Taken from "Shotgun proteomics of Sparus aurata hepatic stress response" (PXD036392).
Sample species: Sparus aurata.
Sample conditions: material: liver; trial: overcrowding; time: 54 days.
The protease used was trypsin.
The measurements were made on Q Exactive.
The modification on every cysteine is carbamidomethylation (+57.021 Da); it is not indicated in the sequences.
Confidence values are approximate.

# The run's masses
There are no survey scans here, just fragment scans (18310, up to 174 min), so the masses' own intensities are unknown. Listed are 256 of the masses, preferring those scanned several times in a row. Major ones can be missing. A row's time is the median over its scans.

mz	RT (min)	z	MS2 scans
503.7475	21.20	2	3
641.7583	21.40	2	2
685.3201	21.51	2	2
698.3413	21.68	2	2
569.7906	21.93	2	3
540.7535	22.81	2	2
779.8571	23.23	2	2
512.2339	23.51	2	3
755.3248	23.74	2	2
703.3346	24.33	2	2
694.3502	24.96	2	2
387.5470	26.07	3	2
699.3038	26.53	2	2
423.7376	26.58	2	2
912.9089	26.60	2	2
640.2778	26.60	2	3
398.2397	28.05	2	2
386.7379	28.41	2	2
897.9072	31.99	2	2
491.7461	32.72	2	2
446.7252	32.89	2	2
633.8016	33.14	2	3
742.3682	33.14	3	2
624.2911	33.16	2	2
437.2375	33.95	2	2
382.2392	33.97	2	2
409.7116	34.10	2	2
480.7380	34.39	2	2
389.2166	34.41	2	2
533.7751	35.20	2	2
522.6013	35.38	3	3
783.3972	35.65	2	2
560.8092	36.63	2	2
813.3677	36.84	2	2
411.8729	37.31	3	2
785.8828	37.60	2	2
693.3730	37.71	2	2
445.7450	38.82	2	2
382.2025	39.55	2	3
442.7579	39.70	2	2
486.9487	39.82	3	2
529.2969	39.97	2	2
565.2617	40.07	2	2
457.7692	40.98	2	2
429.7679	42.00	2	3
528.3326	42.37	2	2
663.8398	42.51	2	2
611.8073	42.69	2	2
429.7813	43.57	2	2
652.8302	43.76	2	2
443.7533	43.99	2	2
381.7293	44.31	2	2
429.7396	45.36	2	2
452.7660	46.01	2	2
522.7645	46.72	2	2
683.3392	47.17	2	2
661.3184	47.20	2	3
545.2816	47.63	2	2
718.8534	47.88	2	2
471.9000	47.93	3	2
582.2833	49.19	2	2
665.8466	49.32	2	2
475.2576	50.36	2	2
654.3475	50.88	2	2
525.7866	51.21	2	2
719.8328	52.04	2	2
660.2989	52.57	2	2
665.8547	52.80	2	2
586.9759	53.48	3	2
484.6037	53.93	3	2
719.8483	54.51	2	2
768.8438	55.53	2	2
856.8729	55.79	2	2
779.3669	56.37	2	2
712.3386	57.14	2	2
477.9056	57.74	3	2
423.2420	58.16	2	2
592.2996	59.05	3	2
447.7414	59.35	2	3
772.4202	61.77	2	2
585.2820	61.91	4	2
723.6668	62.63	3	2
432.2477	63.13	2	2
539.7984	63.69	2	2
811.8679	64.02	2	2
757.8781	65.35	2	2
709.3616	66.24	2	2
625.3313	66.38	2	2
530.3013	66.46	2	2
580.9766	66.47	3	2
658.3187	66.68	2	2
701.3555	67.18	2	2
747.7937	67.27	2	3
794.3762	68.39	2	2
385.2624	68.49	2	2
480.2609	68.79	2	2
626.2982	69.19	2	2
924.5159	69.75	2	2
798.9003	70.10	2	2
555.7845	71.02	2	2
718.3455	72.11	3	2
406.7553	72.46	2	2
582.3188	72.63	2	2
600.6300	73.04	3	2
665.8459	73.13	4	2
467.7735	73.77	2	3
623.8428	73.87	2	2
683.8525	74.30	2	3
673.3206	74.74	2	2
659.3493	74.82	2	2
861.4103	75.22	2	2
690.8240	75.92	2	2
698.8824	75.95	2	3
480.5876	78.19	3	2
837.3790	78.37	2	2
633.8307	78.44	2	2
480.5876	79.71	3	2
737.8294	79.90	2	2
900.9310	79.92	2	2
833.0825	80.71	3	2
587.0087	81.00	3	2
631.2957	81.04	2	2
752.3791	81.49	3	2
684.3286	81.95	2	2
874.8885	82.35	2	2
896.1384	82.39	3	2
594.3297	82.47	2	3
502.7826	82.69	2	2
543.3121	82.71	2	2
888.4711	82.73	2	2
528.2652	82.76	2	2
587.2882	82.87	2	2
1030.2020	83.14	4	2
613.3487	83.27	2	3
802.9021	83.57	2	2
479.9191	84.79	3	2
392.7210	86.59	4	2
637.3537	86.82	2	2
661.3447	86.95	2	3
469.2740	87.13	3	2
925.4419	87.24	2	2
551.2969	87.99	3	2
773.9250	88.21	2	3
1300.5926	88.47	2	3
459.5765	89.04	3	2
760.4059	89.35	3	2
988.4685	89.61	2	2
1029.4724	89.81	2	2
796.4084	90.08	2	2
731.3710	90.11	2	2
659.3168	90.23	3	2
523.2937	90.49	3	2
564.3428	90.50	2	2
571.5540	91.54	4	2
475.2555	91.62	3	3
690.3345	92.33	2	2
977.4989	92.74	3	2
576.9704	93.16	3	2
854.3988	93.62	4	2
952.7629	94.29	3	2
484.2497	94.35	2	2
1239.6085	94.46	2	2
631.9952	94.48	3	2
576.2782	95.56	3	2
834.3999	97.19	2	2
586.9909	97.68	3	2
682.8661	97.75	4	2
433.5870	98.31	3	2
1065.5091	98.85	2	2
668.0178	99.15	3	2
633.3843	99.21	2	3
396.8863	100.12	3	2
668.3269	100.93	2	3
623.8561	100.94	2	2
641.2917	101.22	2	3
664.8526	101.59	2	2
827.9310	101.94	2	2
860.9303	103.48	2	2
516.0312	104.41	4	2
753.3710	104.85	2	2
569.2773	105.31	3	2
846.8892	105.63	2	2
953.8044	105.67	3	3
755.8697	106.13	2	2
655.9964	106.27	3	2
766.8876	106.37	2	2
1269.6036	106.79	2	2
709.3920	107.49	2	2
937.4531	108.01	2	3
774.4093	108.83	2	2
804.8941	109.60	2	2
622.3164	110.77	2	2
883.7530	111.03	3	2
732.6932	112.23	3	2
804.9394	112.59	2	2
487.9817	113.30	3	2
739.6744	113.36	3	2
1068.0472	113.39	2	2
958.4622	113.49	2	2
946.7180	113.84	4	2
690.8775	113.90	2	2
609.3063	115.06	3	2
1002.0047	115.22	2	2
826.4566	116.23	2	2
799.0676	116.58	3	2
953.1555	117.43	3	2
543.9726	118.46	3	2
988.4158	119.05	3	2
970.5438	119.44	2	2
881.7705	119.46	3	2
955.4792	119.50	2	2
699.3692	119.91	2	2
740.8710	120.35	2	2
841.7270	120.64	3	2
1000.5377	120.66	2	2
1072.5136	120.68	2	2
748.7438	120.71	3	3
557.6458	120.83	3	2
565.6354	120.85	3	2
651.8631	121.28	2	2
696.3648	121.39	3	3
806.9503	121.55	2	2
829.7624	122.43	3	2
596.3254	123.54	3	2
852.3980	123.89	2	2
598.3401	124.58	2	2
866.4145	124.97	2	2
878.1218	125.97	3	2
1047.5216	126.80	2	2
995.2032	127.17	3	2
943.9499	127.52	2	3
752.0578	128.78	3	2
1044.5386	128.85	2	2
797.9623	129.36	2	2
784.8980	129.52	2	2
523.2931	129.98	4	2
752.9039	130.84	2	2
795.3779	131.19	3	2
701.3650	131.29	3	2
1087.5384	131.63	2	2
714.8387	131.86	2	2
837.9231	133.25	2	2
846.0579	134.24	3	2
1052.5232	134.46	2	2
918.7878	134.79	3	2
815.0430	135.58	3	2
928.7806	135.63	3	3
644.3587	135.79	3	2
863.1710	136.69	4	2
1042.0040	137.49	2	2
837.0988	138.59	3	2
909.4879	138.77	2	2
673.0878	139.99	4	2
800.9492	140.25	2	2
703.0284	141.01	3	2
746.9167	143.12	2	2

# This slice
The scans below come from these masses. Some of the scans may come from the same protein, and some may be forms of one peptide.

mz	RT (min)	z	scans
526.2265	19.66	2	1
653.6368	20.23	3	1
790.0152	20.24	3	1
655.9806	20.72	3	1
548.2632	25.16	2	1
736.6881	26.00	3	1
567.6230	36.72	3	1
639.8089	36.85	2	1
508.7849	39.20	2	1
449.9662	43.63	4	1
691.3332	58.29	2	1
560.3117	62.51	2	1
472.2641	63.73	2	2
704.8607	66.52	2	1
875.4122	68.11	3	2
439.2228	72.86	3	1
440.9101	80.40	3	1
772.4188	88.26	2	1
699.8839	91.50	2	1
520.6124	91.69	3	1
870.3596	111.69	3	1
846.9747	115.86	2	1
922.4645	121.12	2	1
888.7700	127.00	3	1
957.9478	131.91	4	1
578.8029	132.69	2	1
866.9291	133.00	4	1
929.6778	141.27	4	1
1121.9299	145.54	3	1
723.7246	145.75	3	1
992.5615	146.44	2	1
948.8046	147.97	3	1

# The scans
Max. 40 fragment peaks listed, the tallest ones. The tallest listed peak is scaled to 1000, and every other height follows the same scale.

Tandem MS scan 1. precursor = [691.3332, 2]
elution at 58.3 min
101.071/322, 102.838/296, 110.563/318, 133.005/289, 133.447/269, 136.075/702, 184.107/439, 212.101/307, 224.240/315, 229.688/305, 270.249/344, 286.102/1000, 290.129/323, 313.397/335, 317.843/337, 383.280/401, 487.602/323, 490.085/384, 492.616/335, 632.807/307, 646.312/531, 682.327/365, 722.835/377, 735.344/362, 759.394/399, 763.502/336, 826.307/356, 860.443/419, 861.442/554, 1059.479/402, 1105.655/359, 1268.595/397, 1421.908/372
Best hit: QTYETIEDNIR
P(correct): 90%
Protein: Aminopeptidase (ERAP1, A0A671WWW6)
Matched peaks:
101.07: a1
136.08: Y immonium
212.10: b2-H2O
646.31: y5
682.33: precursor-H2O++
759.39: y6
860.44: y7

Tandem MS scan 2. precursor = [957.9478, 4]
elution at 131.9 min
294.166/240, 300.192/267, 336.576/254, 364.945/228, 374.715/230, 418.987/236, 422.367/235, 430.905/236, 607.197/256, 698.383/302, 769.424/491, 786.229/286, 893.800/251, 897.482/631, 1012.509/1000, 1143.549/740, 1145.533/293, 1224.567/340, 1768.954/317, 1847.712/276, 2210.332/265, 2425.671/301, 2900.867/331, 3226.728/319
Best hit: LVSLSEQNLVDCSRPEGNEGCNGGLMDQAFQYIK
P(correct): 60%
Other contenders: something unlisted (prob. 40%)
Protein: Cathepsin L (CTSL, A0A2R2YUM7), if the peptide is right
Matched peaks:
300.19: b3
698.38: y5
769.42: y6
897.48: y7
1012.51: y8
1143.55: y9

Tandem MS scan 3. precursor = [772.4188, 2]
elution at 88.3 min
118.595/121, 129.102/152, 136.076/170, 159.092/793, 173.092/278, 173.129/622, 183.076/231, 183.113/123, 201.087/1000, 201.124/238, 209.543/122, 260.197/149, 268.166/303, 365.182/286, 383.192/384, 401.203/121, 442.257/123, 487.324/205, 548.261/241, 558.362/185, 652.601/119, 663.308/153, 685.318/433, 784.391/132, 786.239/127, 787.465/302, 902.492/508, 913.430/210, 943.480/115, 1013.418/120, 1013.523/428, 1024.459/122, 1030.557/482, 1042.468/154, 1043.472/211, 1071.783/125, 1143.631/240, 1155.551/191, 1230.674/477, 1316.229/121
Best hit: EAISLQDTQANLLK
P(correct): 99%
Protein: Solute carrier family 22 member 6 (slc22a6l, A0A671V0F0)
Matched peaks:
129.10: y1-H2O
173.09: a2
173.13: int(IS-CO)
183.08: b2-H2O
183.11: int(IS-H2O)
201.09: b2
201.12: int(IS)
260.20: y2
383.19: b4-H2O
401.20: b4
487.32: y4
558.36: y5
787.47: y7
902.49: y8
1013.52: y9-NH3
1030.56: y9
1143.63: y10
1230.67: y11

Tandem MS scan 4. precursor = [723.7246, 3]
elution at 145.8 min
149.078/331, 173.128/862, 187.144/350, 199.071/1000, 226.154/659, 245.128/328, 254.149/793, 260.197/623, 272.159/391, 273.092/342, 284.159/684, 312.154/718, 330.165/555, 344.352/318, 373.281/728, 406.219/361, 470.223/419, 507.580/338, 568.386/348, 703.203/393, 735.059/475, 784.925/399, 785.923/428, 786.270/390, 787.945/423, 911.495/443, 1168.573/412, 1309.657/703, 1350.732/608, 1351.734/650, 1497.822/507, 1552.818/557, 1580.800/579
Best hit: [Acetyl]-SSLGTLAFDEYGRPFIIIK
P(correct): 90%
Protein: T-complex protein 1 subunit epsilon (CCT5, A0A671XH78)
Matched peaks:
187.14: y3++
199.07: b2-H2O
254.15: int(LGT-H2O)
260.20: y2
272.16: int(LGT)
312.15: b3-H2O
330.17: b3
373.28: y3
470.22: b5-H2O
784.93: y13++
911.50: y16-H2O++
1350.73: y11
1351.73: y11 isotope
1497.82: y12

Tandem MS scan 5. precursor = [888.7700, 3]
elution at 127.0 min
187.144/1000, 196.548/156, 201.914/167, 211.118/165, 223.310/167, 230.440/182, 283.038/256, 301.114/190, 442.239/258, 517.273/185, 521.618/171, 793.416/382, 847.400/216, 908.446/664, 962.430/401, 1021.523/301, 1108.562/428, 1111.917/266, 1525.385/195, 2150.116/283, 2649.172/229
Best hit: TITNFASAHDVDGNLSIDYLLNDR
P(correct): 60%
Other contenders: something unlisted (prob. 40%)
Protein: protein-glutamine gamma-glutamyltransferase (tgm2l, A0A671VEC6), if the peptide is right
Matched peaks:
187.14: a2
517.27: y4
793.42: y6
908.45: y7
1021.52: y8
1108.56: y9

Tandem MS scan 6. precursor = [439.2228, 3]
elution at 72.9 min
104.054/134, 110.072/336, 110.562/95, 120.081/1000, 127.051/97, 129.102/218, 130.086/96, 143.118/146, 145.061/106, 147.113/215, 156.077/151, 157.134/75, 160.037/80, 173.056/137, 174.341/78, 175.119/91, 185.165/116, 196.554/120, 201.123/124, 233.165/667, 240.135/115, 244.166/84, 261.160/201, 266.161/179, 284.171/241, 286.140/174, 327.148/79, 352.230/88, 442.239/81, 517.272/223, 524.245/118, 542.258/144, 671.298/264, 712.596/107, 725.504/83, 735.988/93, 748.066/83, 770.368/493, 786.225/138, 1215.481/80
Best hit: DGLFIVEEEHK
P(correct): 99%
Protein: Formimidoyltransferase-cyclodeaminase (FTCD, A0A671YZ77)
Matched peaks:
110.07: H immonium
120.08: F immonium
129.10: y1-H2O
130.09: y1-NH3
145.06: a2
147.11: y1
173.06: b2
233.17: int(LF-CO)
261.16: int(LF)
266.16: y2-H2O
284.17: y2
286.14: b3
327.15: y5-H2O++
524.25: y4-H2O
542.26: y4
671.30: y5
770.37: y6

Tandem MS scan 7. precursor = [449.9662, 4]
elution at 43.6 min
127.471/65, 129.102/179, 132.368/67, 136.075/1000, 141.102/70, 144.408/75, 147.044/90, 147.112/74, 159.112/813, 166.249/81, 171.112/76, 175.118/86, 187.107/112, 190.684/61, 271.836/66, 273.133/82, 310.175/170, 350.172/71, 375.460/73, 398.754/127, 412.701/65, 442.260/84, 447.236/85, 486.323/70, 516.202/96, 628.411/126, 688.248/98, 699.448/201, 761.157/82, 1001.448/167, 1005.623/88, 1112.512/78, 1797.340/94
Best hit: SVYGDDREDVTLHYK
P(correct): 90%
Protein: protein-glutamine gamma-glutamyltransferase (tgm2l, A0A671VEC6)
Matched peaks:
129.10: y1-H2O
136.08: Y immonium
147.11: y1
159.11: a2
187.11: b2
310.18: y2
350.17: b3
447.24: y3
516.20: int(DDRE)

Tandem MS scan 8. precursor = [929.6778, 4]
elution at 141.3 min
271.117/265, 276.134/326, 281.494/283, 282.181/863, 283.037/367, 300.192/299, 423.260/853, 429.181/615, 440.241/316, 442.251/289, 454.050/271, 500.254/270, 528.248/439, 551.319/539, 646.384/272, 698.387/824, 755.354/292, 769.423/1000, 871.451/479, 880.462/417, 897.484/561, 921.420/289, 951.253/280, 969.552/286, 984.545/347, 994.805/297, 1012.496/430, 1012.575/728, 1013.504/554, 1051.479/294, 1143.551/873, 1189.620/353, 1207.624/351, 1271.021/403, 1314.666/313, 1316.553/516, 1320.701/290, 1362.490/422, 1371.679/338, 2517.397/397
Best hit: VSLSEQNLVDCSRPEGNEGCNGGLMDQAFQYIK
P(correct): 90%
Protein: Cathepsin L (CTSL, A0A2R2YUM7)
Matched peaks:
276.13: int(FQ)
282.18: b3-H2O
300.19: b3
423.26: y3
551.32: y4
698.39: y5
769.42: y6
871.45: b8
880.46: y7-NH3
897.48: y7
1143.55: y9

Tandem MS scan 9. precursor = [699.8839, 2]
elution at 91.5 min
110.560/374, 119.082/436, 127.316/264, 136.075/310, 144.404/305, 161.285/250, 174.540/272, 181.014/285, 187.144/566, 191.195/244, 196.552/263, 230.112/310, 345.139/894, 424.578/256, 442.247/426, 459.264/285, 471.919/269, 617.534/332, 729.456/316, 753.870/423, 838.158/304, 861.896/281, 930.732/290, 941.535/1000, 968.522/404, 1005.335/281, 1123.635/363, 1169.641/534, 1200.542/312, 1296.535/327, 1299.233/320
Best hit: TQDLPDVVVAVSR
P(correct): 90%
Protein: Aminopeptidase (ERAP1, A0A671WWW6)
Matched peaks:
230.11: b2
345.14: b3
729.46: y7
941.54: y9
1169.64: y11

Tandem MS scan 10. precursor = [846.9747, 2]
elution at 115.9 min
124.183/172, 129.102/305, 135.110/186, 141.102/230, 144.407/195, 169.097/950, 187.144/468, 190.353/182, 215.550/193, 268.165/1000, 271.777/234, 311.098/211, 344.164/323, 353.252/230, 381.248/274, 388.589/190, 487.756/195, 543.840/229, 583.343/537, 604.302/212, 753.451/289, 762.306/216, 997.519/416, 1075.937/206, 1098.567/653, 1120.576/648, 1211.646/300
Best hit: TIPAVITEDLGPPLEK
P(correct): 90%
Protein: Ethanolamine kinase (CHKB, A0A671Y8H0)
Matched peaks:
129.10: y1-H2O
187.14: a2
268.17: int(PAV)
381.25: int(IPAV)
583.34: y5
753.45: y7
997.52: y9
1098.57: y10
1211.65: y11

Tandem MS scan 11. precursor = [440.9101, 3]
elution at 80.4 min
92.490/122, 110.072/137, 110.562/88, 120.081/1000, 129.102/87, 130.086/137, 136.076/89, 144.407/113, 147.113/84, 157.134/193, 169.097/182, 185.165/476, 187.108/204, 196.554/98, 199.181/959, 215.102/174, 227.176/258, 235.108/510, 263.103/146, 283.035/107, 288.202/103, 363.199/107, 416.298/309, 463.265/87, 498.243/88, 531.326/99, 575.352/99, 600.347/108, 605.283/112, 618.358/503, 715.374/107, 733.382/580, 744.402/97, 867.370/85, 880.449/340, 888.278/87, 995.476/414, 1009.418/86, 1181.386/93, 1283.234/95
Best hit: LLVDFDSDRLK
P(correct): 99%
Protein: protein-glutamine gamma-glutamyltransferase (tgm2l, A0A671VEC6)
Matched peaks:
120.08: F immonium
129.10: y1-H2O
130.09: y1-NH3
147.11: y1
187.11: int(VD-CO)
199.18: a2
215.10: int(VD)
227.18: b2
235.11: int(DF-CO)
263.10: int(DF)
416.30: y3
498.24: y8++
531.33: y4
600.35: y5-H2O
618.36: y5
715.37: y6-H2O
733.38: y6
880.45: y7
995.48: y8

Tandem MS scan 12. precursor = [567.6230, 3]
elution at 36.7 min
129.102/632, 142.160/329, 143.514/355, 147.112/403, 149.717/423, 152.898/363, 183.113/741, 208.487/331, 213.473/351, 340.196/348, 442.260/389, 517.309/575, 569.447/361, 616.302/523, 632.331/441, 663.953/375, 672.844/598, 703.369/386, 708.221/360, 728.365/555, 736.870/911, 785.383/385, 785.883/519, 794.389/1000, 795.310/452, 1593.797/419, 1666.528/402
Best hit: IDQLERENADLQTR
P(correct): 99%
Protein: C1q domain-containing protein (A0A671X089)
Matched peaks:
517.31: y4
616.30: y10++
632.33: y5
672.84: y11++
703.37: y6
728.37: y12-NH3++
736.87: y12++
785.38: y13-H2O++
785.88: y13-NH3++
794.39: y13++

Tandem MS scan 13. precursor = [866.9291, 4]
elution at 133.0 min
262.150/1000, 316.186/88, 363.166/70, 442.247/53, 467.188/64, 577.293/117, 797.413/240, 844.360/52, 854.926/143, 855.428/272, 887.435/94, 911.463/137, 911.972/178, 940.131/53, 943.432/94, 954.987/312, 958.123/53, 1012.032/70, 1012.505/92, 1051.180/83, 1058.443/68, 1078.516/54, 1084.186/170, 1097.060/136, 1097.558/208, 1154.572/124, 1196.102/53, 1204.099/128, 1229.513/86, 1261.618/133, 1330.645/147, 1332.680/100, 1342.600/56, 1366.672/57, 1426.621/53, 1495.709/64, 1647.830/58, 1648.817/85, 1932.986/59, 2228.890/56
Best hit: TITNFASAHDVDGNLSIDYLLNDRLESIDSR
P(correct): 90%
Protein: protein-glutamine gamma-glutamyltransferase (tgm2l, A0A671VEC6)
Matched peaks:
262.15: y2
316.19: b3
363.17: int(TNF)
467.19: int(HDVD)
577.29: b5
797.41: y13++
854.93: y14++
855.43: y14++ isotope
911.46: y15++
911.97: y15++ isotope
954.99: y16++
1012.51: y27+++
1084.19: y29+++
1097.06: y19++
1097.56: y19++ isotope
1154.57: y20++
1204.10: y21++
1261.62: y22++
1426.62: b14-NH3

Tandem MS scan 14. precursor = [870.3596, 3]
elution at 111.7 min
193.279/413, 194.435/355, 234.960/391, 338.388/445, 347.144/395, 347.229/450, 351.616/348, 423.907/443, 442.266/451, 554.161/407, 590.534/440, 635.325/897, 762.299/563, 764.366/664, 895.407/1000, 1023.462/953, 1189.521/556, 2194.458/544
Best hit: DQGQCGSCWAFSTTGAMEGQQFR
P(correct): 60%
Other contenders: something unlisted (prob. 40%)
Protein: Cathepsin L (CTSL, A0A2R2YUM7), if the peptide is right
Matched peaks:
635.33: y5
764.37: y6
895.41: y7
1023.46: y9

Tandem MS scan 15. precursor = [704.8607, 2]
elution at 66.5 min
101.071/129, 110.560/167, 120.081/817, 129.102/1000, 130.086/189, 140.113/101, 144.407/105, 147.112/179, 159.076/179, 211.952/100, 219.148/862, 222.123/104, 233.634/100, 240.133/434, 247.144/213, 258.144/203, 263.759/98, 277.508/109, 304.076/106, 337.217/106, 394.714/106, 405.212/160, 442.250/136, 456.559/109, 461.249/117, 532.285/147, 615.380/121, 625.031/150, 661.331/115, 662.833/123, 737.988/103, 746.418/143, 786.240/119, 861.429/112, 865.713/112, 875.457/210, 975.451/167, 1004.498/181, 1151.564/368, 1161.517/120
Best hit: EKFEEMIQQVK
P(correct): 99%
Protein: T-complex protein 1 subunit epsilon (CCT5, A0A671XH78)
Matched peaks:
101.07: Q immonium
120.08: F immonium
129.10: y1-H2O
130.09: y1-NH3
147.11: y1
240.13: b2-H2O
258.14: b2
405.21: b3
615.38: y5
746.42: y6
875.46: y7
1004.50: y8
1151.56: y9
Likely also present: VFNADAQEAWQK, charge 2, m/z 703.84; its peaks: b2 247.14, y3 461.25, y4 532.29, y5 661.33, y8 975.45

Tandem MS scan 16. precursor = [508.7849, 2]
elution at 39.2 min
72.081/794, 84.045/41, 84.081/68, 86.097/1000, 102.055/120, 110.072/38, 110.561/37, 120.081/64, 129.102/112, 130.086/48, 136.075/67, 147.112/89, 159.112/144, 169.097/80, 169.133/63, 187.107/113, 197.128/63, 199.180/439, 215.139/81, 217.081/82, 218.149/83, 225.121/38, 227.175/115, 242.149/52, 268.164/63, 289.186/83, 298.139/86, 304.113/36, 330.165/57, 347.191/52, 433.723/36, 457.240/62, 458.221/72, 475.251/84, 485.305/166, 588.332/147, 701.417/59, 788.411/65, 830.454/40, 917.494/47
Best hit: VSELLQEAK
P(correct): 99%
Protein: Formimidoyltransferase-cyclodeaminase (FTCD, A0A671YZ77)
Matched peaks:
72.08: V immonium
84.05: E-H2O immonium
84.08: K-NH3 immonium
86.10: L/I immonium
102.06: E immonium
129.10: y1-H2O
130.09: y1-NH3
147.11: y1
159.11: a2
169.10: b2-H2O
187.11: b2
199.18: int(LL-CO)
217.08: int(SE)
218.15: y2
227.18: int(LL)
242.15: int(LQ)
298.14: b3-H2O
330.17: y3-NH3
347.19: y3
457.24: y4-H2O
458.22: y4-NH3
475.25: y4
588.33: y5
701.42: y6
830.45: y7
917.49: y8

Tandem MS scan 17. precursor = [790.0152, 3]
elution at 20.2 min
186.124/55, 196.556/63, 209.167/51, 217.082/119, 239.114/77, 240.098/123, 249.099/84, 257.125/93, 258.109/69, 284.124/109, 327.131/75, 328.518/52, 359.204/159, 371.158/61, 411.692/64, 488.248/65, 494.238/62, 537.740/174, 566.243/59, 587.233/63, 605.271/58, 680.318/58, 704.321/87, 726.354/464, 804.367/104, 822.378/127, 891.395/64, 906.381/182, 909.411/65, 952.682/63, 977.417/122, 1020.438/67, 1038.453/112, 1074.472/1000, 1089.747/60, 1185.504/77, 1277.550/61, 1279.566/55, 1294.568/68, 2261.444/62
Best hit: QHVEQAESEQQPADSSEEPSR
P(correct): 99%
Protein: Transmembrane protein 41aa (tmem41aa, A0A671Z257)
Matched peaks:
217.08: int(ES)
240.10: int(EQ-H2O)
249.10: b2-NH3
257.13: int(QQ)
258.11: int(EQ)
284.12: int(PAD)
359.20: y3
371.16: int(PADS)
411.69: b7++
488.25: y4
494.24: b4
537.74: y10++
587.23: int(PADSSE)
605.27: b5-NH3
704.32: y6
804.37: b7-H2O
822.38: b7
891.40: b8-H2O
906.38: y8
909.41: b8
977.42: y9
1020.44: b9-H2O
1038.45: b9
1074.47: y10
1185.50: y11-NH3
1277.55: b11-NH3
1294.57: b11

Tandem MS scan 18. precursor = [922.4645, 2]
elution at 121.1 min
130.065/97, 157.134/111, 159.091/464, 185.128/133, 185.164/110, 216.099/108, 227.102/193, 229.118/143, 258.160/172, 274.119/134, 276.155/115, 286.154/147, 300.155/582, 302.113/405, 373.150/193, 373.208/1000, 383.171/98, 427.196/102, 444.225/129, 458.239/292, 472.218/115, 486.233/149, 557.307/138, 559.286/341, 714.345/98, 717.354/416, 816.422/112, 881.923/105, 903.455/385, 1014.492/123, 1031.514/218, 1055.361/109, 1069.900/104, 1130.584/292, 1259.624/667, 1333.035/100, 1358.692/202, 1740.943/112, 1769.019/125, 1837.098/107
Best hit: LADWVEVQSVSAWPEK
P(correct): 99%
Protein: Cytosolic non-specific dipeptidase (CNDP2, A0A671W6L7)
Matched peaks:
157.13: a2
159.09: W immonium
185.13: b2
216.10: int(QS)
227.10: int(PE)
229.12: int(VE)
258.16: int(WV-CO)
274.12: int(DW-CO)
276.16: y2
286.15: int(WV)
300.16: b3
302.11: int(DW)
373.15: int(ADW)
373.21: y3
444.23: int(VSAW)
458.24: a4
472.22: int(ADWV)
486.23: b4
559.29: y4
714.35: b6
717.35: y6
816.42: y7
903.46: y8
1014.49: y9-NH3
1031.51: y9
1130.58: y10
1259.62: y11
1358.69: y12

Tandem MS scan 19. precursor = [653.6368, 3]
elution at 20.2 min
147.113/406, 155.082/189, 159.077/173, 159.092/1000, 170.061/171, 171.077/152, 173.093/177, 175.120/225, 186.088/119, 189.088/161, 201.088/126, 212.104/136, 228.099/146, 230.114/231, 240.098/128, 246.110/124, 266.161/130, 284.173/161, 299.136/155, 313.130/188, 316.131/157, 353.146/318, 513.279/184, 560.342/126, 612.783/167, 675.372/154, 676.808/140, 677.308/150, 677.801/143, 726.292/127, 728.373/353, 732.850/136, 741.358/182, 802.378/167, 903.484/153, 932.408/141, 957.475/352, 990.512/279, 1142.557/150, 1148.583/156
Best hit: GSWEQTQGQTQSQTQHK
P(correct): 90%
Protein: Ubiquitin associated protein 2-like (UBAP2L, A0A671VQJ6)
Matched peaks:
147.11: y1
159.09: W immonium
266.16: y2-H2O
284.17: y2
313.13: b3-H2O
513.28: y4
728.37: y6
741.36: y13-H2O++
957.48: y8
1142.56: y10

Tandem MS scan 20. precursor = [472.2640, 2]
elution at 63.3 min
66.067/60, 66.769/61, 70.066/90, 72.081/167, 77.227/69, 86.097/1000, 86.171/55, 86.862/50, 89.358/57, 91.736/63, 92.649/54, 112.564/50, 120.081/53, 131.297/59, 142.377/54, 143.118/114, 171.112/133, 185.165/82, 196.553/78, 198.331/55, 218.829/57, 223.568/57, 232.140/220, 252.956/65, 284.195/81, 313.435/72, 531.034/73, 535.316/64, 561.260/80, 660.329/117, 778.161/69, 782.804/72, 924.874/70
Best hit: GLIVDVDGR
P(correct): 99%
Protein: protein-glutamine gamma-glutamyltransferase (tgm2l, A0A671VEC6)
Matched peaks:
72.08: V immonium
86.10: L/I immonium
143.12: a2
171.11: b2
232.14: y2
284.20: b3
561.26: y5
660.33: y6

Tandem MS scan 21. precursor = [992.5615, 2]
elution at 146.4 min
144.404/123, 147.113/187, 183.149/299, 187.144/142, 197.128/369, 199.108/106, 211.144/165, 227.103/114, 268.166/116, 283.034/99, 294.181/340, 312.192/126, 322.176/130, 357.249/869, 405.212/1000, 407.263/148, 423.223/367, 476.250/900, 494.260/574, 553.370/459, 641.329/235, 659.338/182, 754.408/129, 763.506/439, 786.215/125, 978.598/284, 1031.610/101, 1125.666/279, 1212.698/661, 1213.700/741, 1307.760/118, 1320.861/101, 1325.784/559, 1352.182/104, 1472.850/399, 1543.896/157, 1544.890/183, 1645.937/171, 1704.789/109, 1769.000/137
Best hit: EPLTAFISFTNPLPVPLK
P(correct): 99%
Protein: protein-glutamine gamma-glutamyltransferase (tgm2l, A0A671VEC6)
Matched peaks:
147.11: y1
183.15: int(PL-CO)
197.13: int(PV)
199.11: a2
211.14: int(PL)
227.10: b2
294.18: int(PVP)
312.19: a3
322.18: b3-H2O
357.25: y3
407.26: int(PLPV)
423.22: b4-H2O
494.26: b5-H2O
553.37: y5
641.33: b6-H2O
659.34: b6
754.41: b7-H2O
763.51: y7
978.60: y9
1125.67: y10
1212.70: y11
1213.70: y11 isotope
1307.76: y12-H2O
1325.78: y12
1472.85: y13
1543.90: y14
1544.89: y14 isotope

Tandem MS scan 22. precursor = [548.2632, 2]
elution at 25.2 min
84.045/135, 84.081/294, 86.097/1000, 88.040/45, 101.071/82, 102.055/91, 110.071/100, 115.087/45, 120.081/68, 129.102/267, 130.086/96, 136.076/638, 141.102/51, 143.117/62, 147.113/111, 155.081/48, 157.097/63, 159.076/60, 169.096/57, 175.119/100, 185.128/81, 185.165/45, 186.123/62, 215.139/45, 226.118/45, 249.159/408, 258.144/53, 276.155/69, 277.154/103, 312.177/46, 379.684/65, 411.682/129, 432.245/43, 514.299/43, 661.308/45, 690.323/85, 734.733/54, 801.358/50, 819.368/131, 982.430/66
Best hit: IYEEEGVEK
P(correct): 99%
Protein: 5'-nucleotidase, cytosolic IB b (LOC115574610, A0A671Y2P5)
Matched peaks:
84.05: E-H2O immonium
84.08: K-NH3 immonium
86.10: L/I immonium
102.06: E immonium
129.10: y1-H2O
130.09: y1-NH3
136.08: Y immonium
147.11: y1
157.10: int(GV)
249.16: a2
258.14: y2-H2O
276.16: y2
277.15: b2
432.25: y4
690.32: y6
801.36: y7-H2O
819.37: y7
982.43: y8

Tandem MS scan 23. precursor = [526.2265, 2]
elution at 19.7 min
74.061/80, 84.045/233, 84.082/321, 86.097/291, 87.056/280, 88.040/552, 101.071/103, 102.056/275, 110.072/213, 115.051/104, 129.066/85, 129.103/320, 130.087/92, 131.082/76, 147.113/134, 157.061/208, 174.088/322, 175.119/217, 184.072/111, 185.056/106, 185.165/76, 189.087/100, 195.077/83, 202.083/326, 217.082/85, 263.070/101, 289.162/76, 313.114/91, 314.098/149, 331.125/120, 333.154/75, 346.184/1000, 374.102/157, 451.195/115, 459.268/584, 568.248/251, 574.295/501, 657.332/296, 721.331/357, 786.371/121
Best hit: NSEM[Oxidation]DIGNR
P(correct): 99%
Protein: protein-glutamine gamma-glutamyltransferase (tgm2l, A0A671VEC6)
Matched peaks:
84.05: E-H2O immonium
86.10: L/I immonium
87.06: a1
88.04: D immonium
102.06: E immonium
174.09: a2
175.12: y1
184.07: b2-H2O
185.06: b2-NH3
189.09: int(SE-CO)
202.08: b2
217.08: int(SE)
263.07: int(M[Oxidation]D)
289.16: y2
313.11: b3-H2O
314.10: b3-NH3
331.13: b3
346.18: y3
459.27: y4
574.30: y5
657.33: y6-CH4SO
721.33: y6
786.37: y7-CH4SO

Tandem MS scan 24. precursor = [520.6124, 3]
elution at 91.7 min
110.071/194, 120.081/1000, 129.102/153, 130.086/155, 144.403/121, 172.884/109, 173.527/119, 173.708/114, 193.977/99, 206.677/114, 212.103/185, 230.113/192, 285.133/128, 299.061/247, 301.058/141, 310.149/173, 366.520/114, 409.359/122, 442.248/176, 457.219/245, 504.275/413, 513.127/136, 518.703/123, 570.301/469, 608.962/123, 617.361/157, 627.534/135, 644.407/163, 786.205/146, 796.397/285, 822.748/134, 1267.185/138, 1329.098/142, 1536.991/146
Best hit: TAHFLPEFLGATQK
P(correct): 90%
Protein: Leukocyte elastase inhibitor (SERPINB1, A0A671VW89)
Matched peaks:
110.07: H immonium
120.08: F immonium
129.10: y1-H2O
130.09: y1-NH3
212.10: int(TQ-H2O)
230.11: int(TQ)
285.13: int(HF)
310.15: b3
457.22: b4
504.28: y5
570.30: b5
617.36: y6
796.40: b7

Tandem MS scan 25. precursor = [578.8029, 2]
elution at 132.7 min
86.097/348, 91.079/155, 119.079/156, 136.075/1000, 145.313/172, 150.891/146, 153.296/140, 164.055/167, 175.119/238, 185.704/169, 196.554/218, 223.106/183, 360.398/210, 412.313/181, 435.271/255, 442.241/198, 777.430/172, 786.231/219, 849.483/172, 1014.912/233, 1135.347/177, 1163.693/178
Best hit: GSYSVLDLFR
P(correct): 90%
Protein: Solute carrier family 22 member 6 (slc22a6l, A0A671V0F0)
Matched peaks:
86.10: L/I immonium
136.08: Y immonium
175.12: y1
435.27: y3
849.48: y7

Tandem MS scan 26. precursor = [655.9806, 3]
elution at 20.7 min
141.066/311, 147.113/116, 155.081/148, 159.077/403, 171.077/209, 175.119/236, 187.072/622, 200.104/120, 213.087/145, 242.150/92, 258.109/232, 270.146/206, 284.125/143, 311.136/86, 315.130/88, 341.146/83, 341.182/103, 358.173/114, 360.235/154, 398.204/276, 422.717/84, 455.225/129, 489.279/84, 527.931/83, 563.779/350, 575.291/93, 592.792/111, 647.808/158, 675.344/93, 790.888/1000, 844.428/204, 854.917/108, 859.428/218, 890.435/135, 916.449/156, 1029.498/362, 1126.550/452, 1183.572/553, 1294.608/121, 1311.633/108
Best hit: GEAGAP[Oxidation]GVQGPP[Oxidation]GPSGEEGKR
P(correct): 70%
Other contenders: something unlisted (prob. 30%)
Protein: Collagen, type I, alpha 1a (col1a1a, A0A671YMN4), if the peptide is right
Matched peaks:
155.08: int(GP)
159.08: a2
171.08: int(P[Oxidation]G)
175.12: y1
187.07: b2
200.10: int(AGA)
258.11: b3
270.15: int(P[Oxidation]GV)
315.13: b4
341.18: int(AP[Oxidation]GV)
360.24: y3
398.20: int(P[Oxidation]GVQ)
455.23: int(P[Oxidation]GVQG)
489.28: y4
563.78: y11++
647.81: y13-NH3++
675.34: y6
790.89: y16++
854.92: y18++
859.43: y8
890.44: y19++
916.45: y9
1029.50: y10
1126.55: y11
1183.57: y12
1294.61: y13-NH3
1311.63: y13

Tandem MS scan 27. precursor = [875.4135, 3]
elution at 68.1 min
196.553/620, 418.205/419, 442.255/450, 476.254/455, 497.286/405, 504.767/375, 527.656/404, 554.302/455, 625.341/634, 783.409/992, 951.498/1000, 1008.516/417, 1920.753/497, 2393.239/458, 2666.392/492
Best hit: GFTGM[Oxidation]QGPPGPAGASGETGPAGTAGPAGPR
P(correct): 60%
Other contenders: something unlisted (prob. 40%)
Protein: Collagen, type I, alpha 1a (col1a1a, A0A671YMN4), if the peptide is right
Matched peaks:
476.25: y11++
497.29: y5
504.77: y12++
554.30: y6
625.34: y7
783.41: y9
951.50: y11
1008.52: y12

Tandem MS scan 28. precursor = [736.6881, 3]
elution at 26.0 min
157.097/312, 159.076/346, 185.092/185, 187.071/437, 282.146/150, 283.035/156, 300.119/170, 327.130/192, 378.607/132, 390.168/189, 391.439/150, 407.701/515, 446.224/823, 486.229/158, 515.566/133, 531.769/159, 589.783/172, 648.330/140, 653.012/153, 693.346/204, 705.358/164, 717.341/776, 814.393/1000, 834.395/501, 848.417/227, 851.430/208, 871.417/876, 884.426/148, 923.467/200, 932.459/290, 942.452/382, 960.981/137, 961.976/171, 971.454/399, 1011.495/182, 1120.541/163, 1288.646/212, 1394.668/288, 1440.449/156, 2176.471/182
Best hit: GETGPAGRP[Oxidation]GELGAAGPP[Oxidation]GTP[Oxidation]GEK
P(correct): 35%
Other contenders: something unlisted (prob. 65%)
Protein: Collagen, type I, alpha 1a (col1a1a, A0A671YMN4), if the peptide is right
Matched peaks:
159.08: a2
187.07: b2
300.12: int(P[Oxidation]GE)
327.13: b4-H2O
407.70: y8++
446.22: y4
717.34: y7
814.39: y8
848.42: y18++
871.42: y9
932.46: y20++
942.45: y10
960.98: y21++
1011.50: y22++
1120.54: b12-H2O
1394.67: b16

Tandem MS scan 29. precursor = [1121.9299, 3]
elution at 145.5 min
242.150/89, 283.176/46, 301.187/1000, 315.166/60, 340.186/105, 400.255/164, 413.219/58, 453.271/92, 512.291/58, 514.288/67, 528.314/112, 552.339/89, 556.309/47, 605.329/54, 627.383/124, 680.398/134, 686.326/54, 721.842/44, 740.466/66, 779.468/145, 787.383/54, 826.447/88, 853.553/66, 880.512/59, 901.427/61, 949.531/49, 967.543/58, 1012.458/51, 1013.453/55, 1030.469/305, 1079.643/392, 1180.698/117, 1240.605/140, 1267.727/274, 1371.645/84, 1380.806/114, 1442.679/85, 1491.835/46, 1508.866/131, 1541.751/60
Best hit: ALLDTSGENEPIMAVSNIQLSTPELLVQVPGK
P(correct): 99%
Protein: protein-glutamine gamma-glutamyltransferase (tgm2l, A0A671VEC6)
Matched peaks:
242.15: int(IQ)
283.18: y3-H2O
301.19: y3
315.17: int(SNI)
340.19: int(EPI)
400.26: y4
413.22: int(PIMA)
453.27: int(PELL)
512.29: int(PIMAV)
514.29: b5
528.31: y5
552.34: int(PELLV)
627.38: y6
680.40: int(PELLVQ)
740.47: y7
787.38: b8
853.55: y8
901.43: b9
1012.46: b10-H2O
1013.45: b10-H2O isotope
1030.47: b10
1079.64: y10
1180.70: y11
1240.61: b12
1267.73: y12
1371.65: b13
1380.81: y13
1442.68: b14
1491.84: y14-NH3
1508.87: y14
1541.75: b15

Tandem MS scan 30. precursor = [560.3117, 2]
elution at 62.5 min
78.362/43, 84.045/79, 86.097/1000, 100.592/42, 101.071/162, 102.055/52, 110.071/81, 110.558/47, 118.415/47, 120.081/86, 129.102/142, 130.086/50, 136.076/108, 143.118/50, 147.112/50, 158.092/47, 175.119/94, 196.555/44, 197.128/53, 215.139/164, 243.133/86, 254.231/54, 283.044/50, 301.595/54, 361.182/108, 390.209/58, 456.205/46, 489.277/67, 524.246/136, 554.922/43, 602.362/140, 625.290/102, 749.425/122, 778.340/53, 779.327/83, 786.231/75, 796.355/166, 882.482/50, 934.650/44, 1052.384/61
Best hit: LEQFIVNTR
P(correct): 99%
Protein: Ethanolamine kinase (CHKB, A0A671Y8H0)
Matched peaks:
84.05: E-H2O immonium
86.10: L/I immonium
101.07: Q immonium
102.06: E immonium
120.08: F immonium
158.09: y1-NH3
175.12: y1
215.14: a2
243.13: b2
390.21: y3
489.28: y4
602.36: y5
749.43: y6

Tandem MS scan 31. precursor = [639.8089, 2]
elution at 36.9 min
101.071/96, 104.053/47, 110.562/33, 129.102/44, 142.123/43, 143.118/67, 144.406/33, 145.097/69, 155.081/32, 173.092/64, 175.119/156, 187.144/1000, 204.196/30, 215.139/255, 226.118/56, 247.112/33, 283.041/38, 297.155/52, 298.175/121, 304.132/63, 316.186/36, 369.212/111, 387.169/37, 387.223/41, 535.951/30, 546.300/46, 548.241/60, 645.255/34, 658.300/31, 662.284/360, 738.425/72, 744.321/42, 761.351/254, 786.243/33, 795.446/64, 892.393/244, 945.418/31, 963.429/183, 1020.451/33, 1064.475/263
Best hit: TITAMVNSNGDR
P(correct): 99%
Protein: protein-glutamine gamma-glutamyltransferase (tgm2l, A0A671VEC6)
Matched peaks:
104.05: M immonium
145.10: int(TA-CO)
155.08: int(TA-H2O)
173.09: int(TA)
175.12: y1
187.14: a2
215.14: b2
298.18: b3-H2O
304.13: int(TAM)
316.19: b3
369.21: b4-H2O
387.22: b4
548.24: y5
645.26: y6-NH3
662.28: y6
744.32: y7-NH3
761.35: y7
892.39: y8
945.42: y9-H2O
963.43: y9
1064.48: y10

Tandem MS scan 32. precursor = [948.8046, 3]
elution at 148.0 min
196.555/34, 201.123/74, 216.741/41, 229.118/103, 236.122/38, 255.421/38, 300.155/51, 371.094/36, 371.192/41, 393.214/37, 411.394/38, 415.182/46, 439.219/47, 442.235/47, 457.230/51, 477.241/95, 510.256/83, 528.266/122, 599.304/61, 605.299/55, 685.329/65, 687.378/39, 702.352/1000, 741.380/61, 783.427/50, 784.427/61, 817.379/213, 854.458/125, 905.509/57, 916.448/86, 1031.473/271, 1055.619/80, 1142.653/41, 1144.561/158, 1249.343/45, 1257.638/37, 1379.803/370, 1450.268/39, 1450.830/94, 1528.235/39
Best hit: EVIDAIAAAISGTAGCSLLDVDPGASTNR
P(correct): 90%
Protein: Formimidoyltransferase-cyclodeaminase (FTCD, A0A671YZ77)
Matched peaks:
201.12: a2
229.12: b2
300.16: int(IDA)
371.19: int(DAIA)
439.22: b4-H2O
457.23: b4
477.24: y4
510.26: b5-H2O
528.27: b5
605.30: y6
685.33: y7-NH3
702.35: y7
783.43: b8
817.38: y8
854.46: b9
916.45: y9
1031.47: y10
1144.56: y11
1257.64: y12

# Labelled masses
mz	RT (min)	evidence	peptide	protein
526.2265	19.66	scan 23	NSEM[Oxidation]DIGNR	tgm2l
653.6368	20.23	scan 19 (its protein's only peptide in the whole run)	GSWEQTQGQTQSQTQHK	UBAP2L (rests on one peptide)
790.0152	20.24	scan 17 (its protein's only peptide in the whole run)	QHVEQAESEQQPADSSEEPSR	tmem41aa (rests on one peptide)
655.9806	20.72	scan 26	GEAGAP[Oxidation]GVQGPP[Oxidation]GPSGEEGKR (uncertain)	col1a1a, if the peptide is right
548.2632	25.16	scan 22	IYEEEGVEK	5'-nucleotidase, cytosolic IB b (A0A671Y2P5)
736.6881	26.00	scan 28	GETGPAGRP[Oxidation]GELGAAGPP[Oxidation]GTP[Oxidation]GEK (only a guess)	col1a1a, if the peptide is right
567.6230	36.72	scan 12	IDQLERENADLQTR	C1q domain-containing protein (A0A671X089)
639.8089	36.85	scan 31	TITAMVNSNGDR	tgm2l
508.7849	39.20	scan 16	VSELLQEAK	FTCD
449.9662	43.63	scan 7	SVYGDDREDVTLHYK	tgm2l
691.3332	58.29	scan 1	QTYETIEDNIR	ERAP1
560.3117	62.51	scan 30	LEQFIVNTR	CHKB
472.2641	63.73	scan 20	GLIVDVDGR	tgm2l
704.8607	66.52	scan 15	EKFEEMIQQVK	CCT5
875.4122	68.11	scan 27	GFTGM[Oxidation]QGPPGPAGASGETGPAGTAGPAGPR (uncertain)	col1a1a, if the peptide is right
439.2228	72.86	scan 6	DGLFIVEEEHK	FTCD
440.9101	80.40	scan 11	LLVDFDSDRLK	tgm2l
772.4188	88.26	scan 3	EAISLQDTQANLLK	slc22a6l
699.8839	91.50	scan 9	TQDLPDVVVAVSR	ERAP1
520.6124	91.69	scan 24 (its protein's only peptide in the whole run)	TAHFLPEFLGATQK	SERPINB1 (rests on one peptide)
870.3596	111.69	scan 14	DQGQCGSCWAFSTTGAMEGQQFR (uncertain)	CTSL, if the peptide is right
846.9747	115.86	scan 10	TIPAVITEDLGPPLEK	CHKB
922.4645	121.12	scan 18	LADWVEVQSVSAWPEK	CNDP2
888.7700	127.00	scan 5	TITNFASAHDVDGNLSIDYLLNDR (uncertain)	tgm2l, if the peptide is right
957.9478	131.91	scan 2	LVSLSEQNLVDCSRPEGNEGCNGGLMDQAFQYIK (uncertain)	CTSL, if the peptide is right
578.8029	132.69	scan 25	GSYSVLDLFR	slc22a6l
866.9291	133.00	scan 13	TITNFASAHDVDGNLSIDYLLNDRLESIDSR	tgm2l
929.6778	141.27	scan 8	VSLSEQNLVDCSRPEGNEGCNGGLMDQAFQYIK	CTSL
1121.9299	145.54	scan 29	ALLDTSGENEPIMAVSNIQLSTPELLVQVPGK	tgm2l
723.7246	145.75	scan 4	[Acetyl]-SSLGTLAFDEYGRPFIIIK	CCT5
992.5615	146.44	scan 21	EPLTAFISFTNPLPVPLK	tgm2l
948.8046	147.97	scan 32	EVIDAIAAAISGTAGCSLLDVDPGASTNR	FTCD

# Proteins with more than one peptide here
- Scans 1 and 9: 2 peptides of Aminopeptidase (ERAP1, A0A671WWW6). These scans cover residues 824-836 and 906-916 of its 941 residues.
- Scans 3 and 25: 2 peptides of Solute carrier family 22 member 6 (slc22a6l, A0A671V0F0). These scans cover residues 334-343 and 546-559 of its 562 residues.
- Scans 4 and 15: 2 peptides of T-complex protein 1 subunit epsilon (CCT5, A0A671XH78). These scans cover residues 2-20 and 283-293 of its 541 residues.
- Scans 6, 16 and 32: 3 peptides of Formimidoyltransferase-cyclodeaminase (FTCD, A0A671YZ77). These scans cover residues 18-46, 289-299 and 517-525 of its 539 residues.
- Scans 7, 11, 13, 20, 21, 23, 29 and 31: 8 peptides of protein-glutamine gamma-glutamyltransferase (tgm2l, A0A671VEC6). These scans cover residues 72-80, 267-275, 284-295, 358-388, 493-507, 629-660, 665-682 and 727-737 of its 760 residues. Scan 5 may belong here too.
- Scans 10 and 30: 2 peptides of Ethanolamine kinase (CHKB, A0A671Y8H0). These scans cover residues 78-93 and 238-246 of its 487 residues.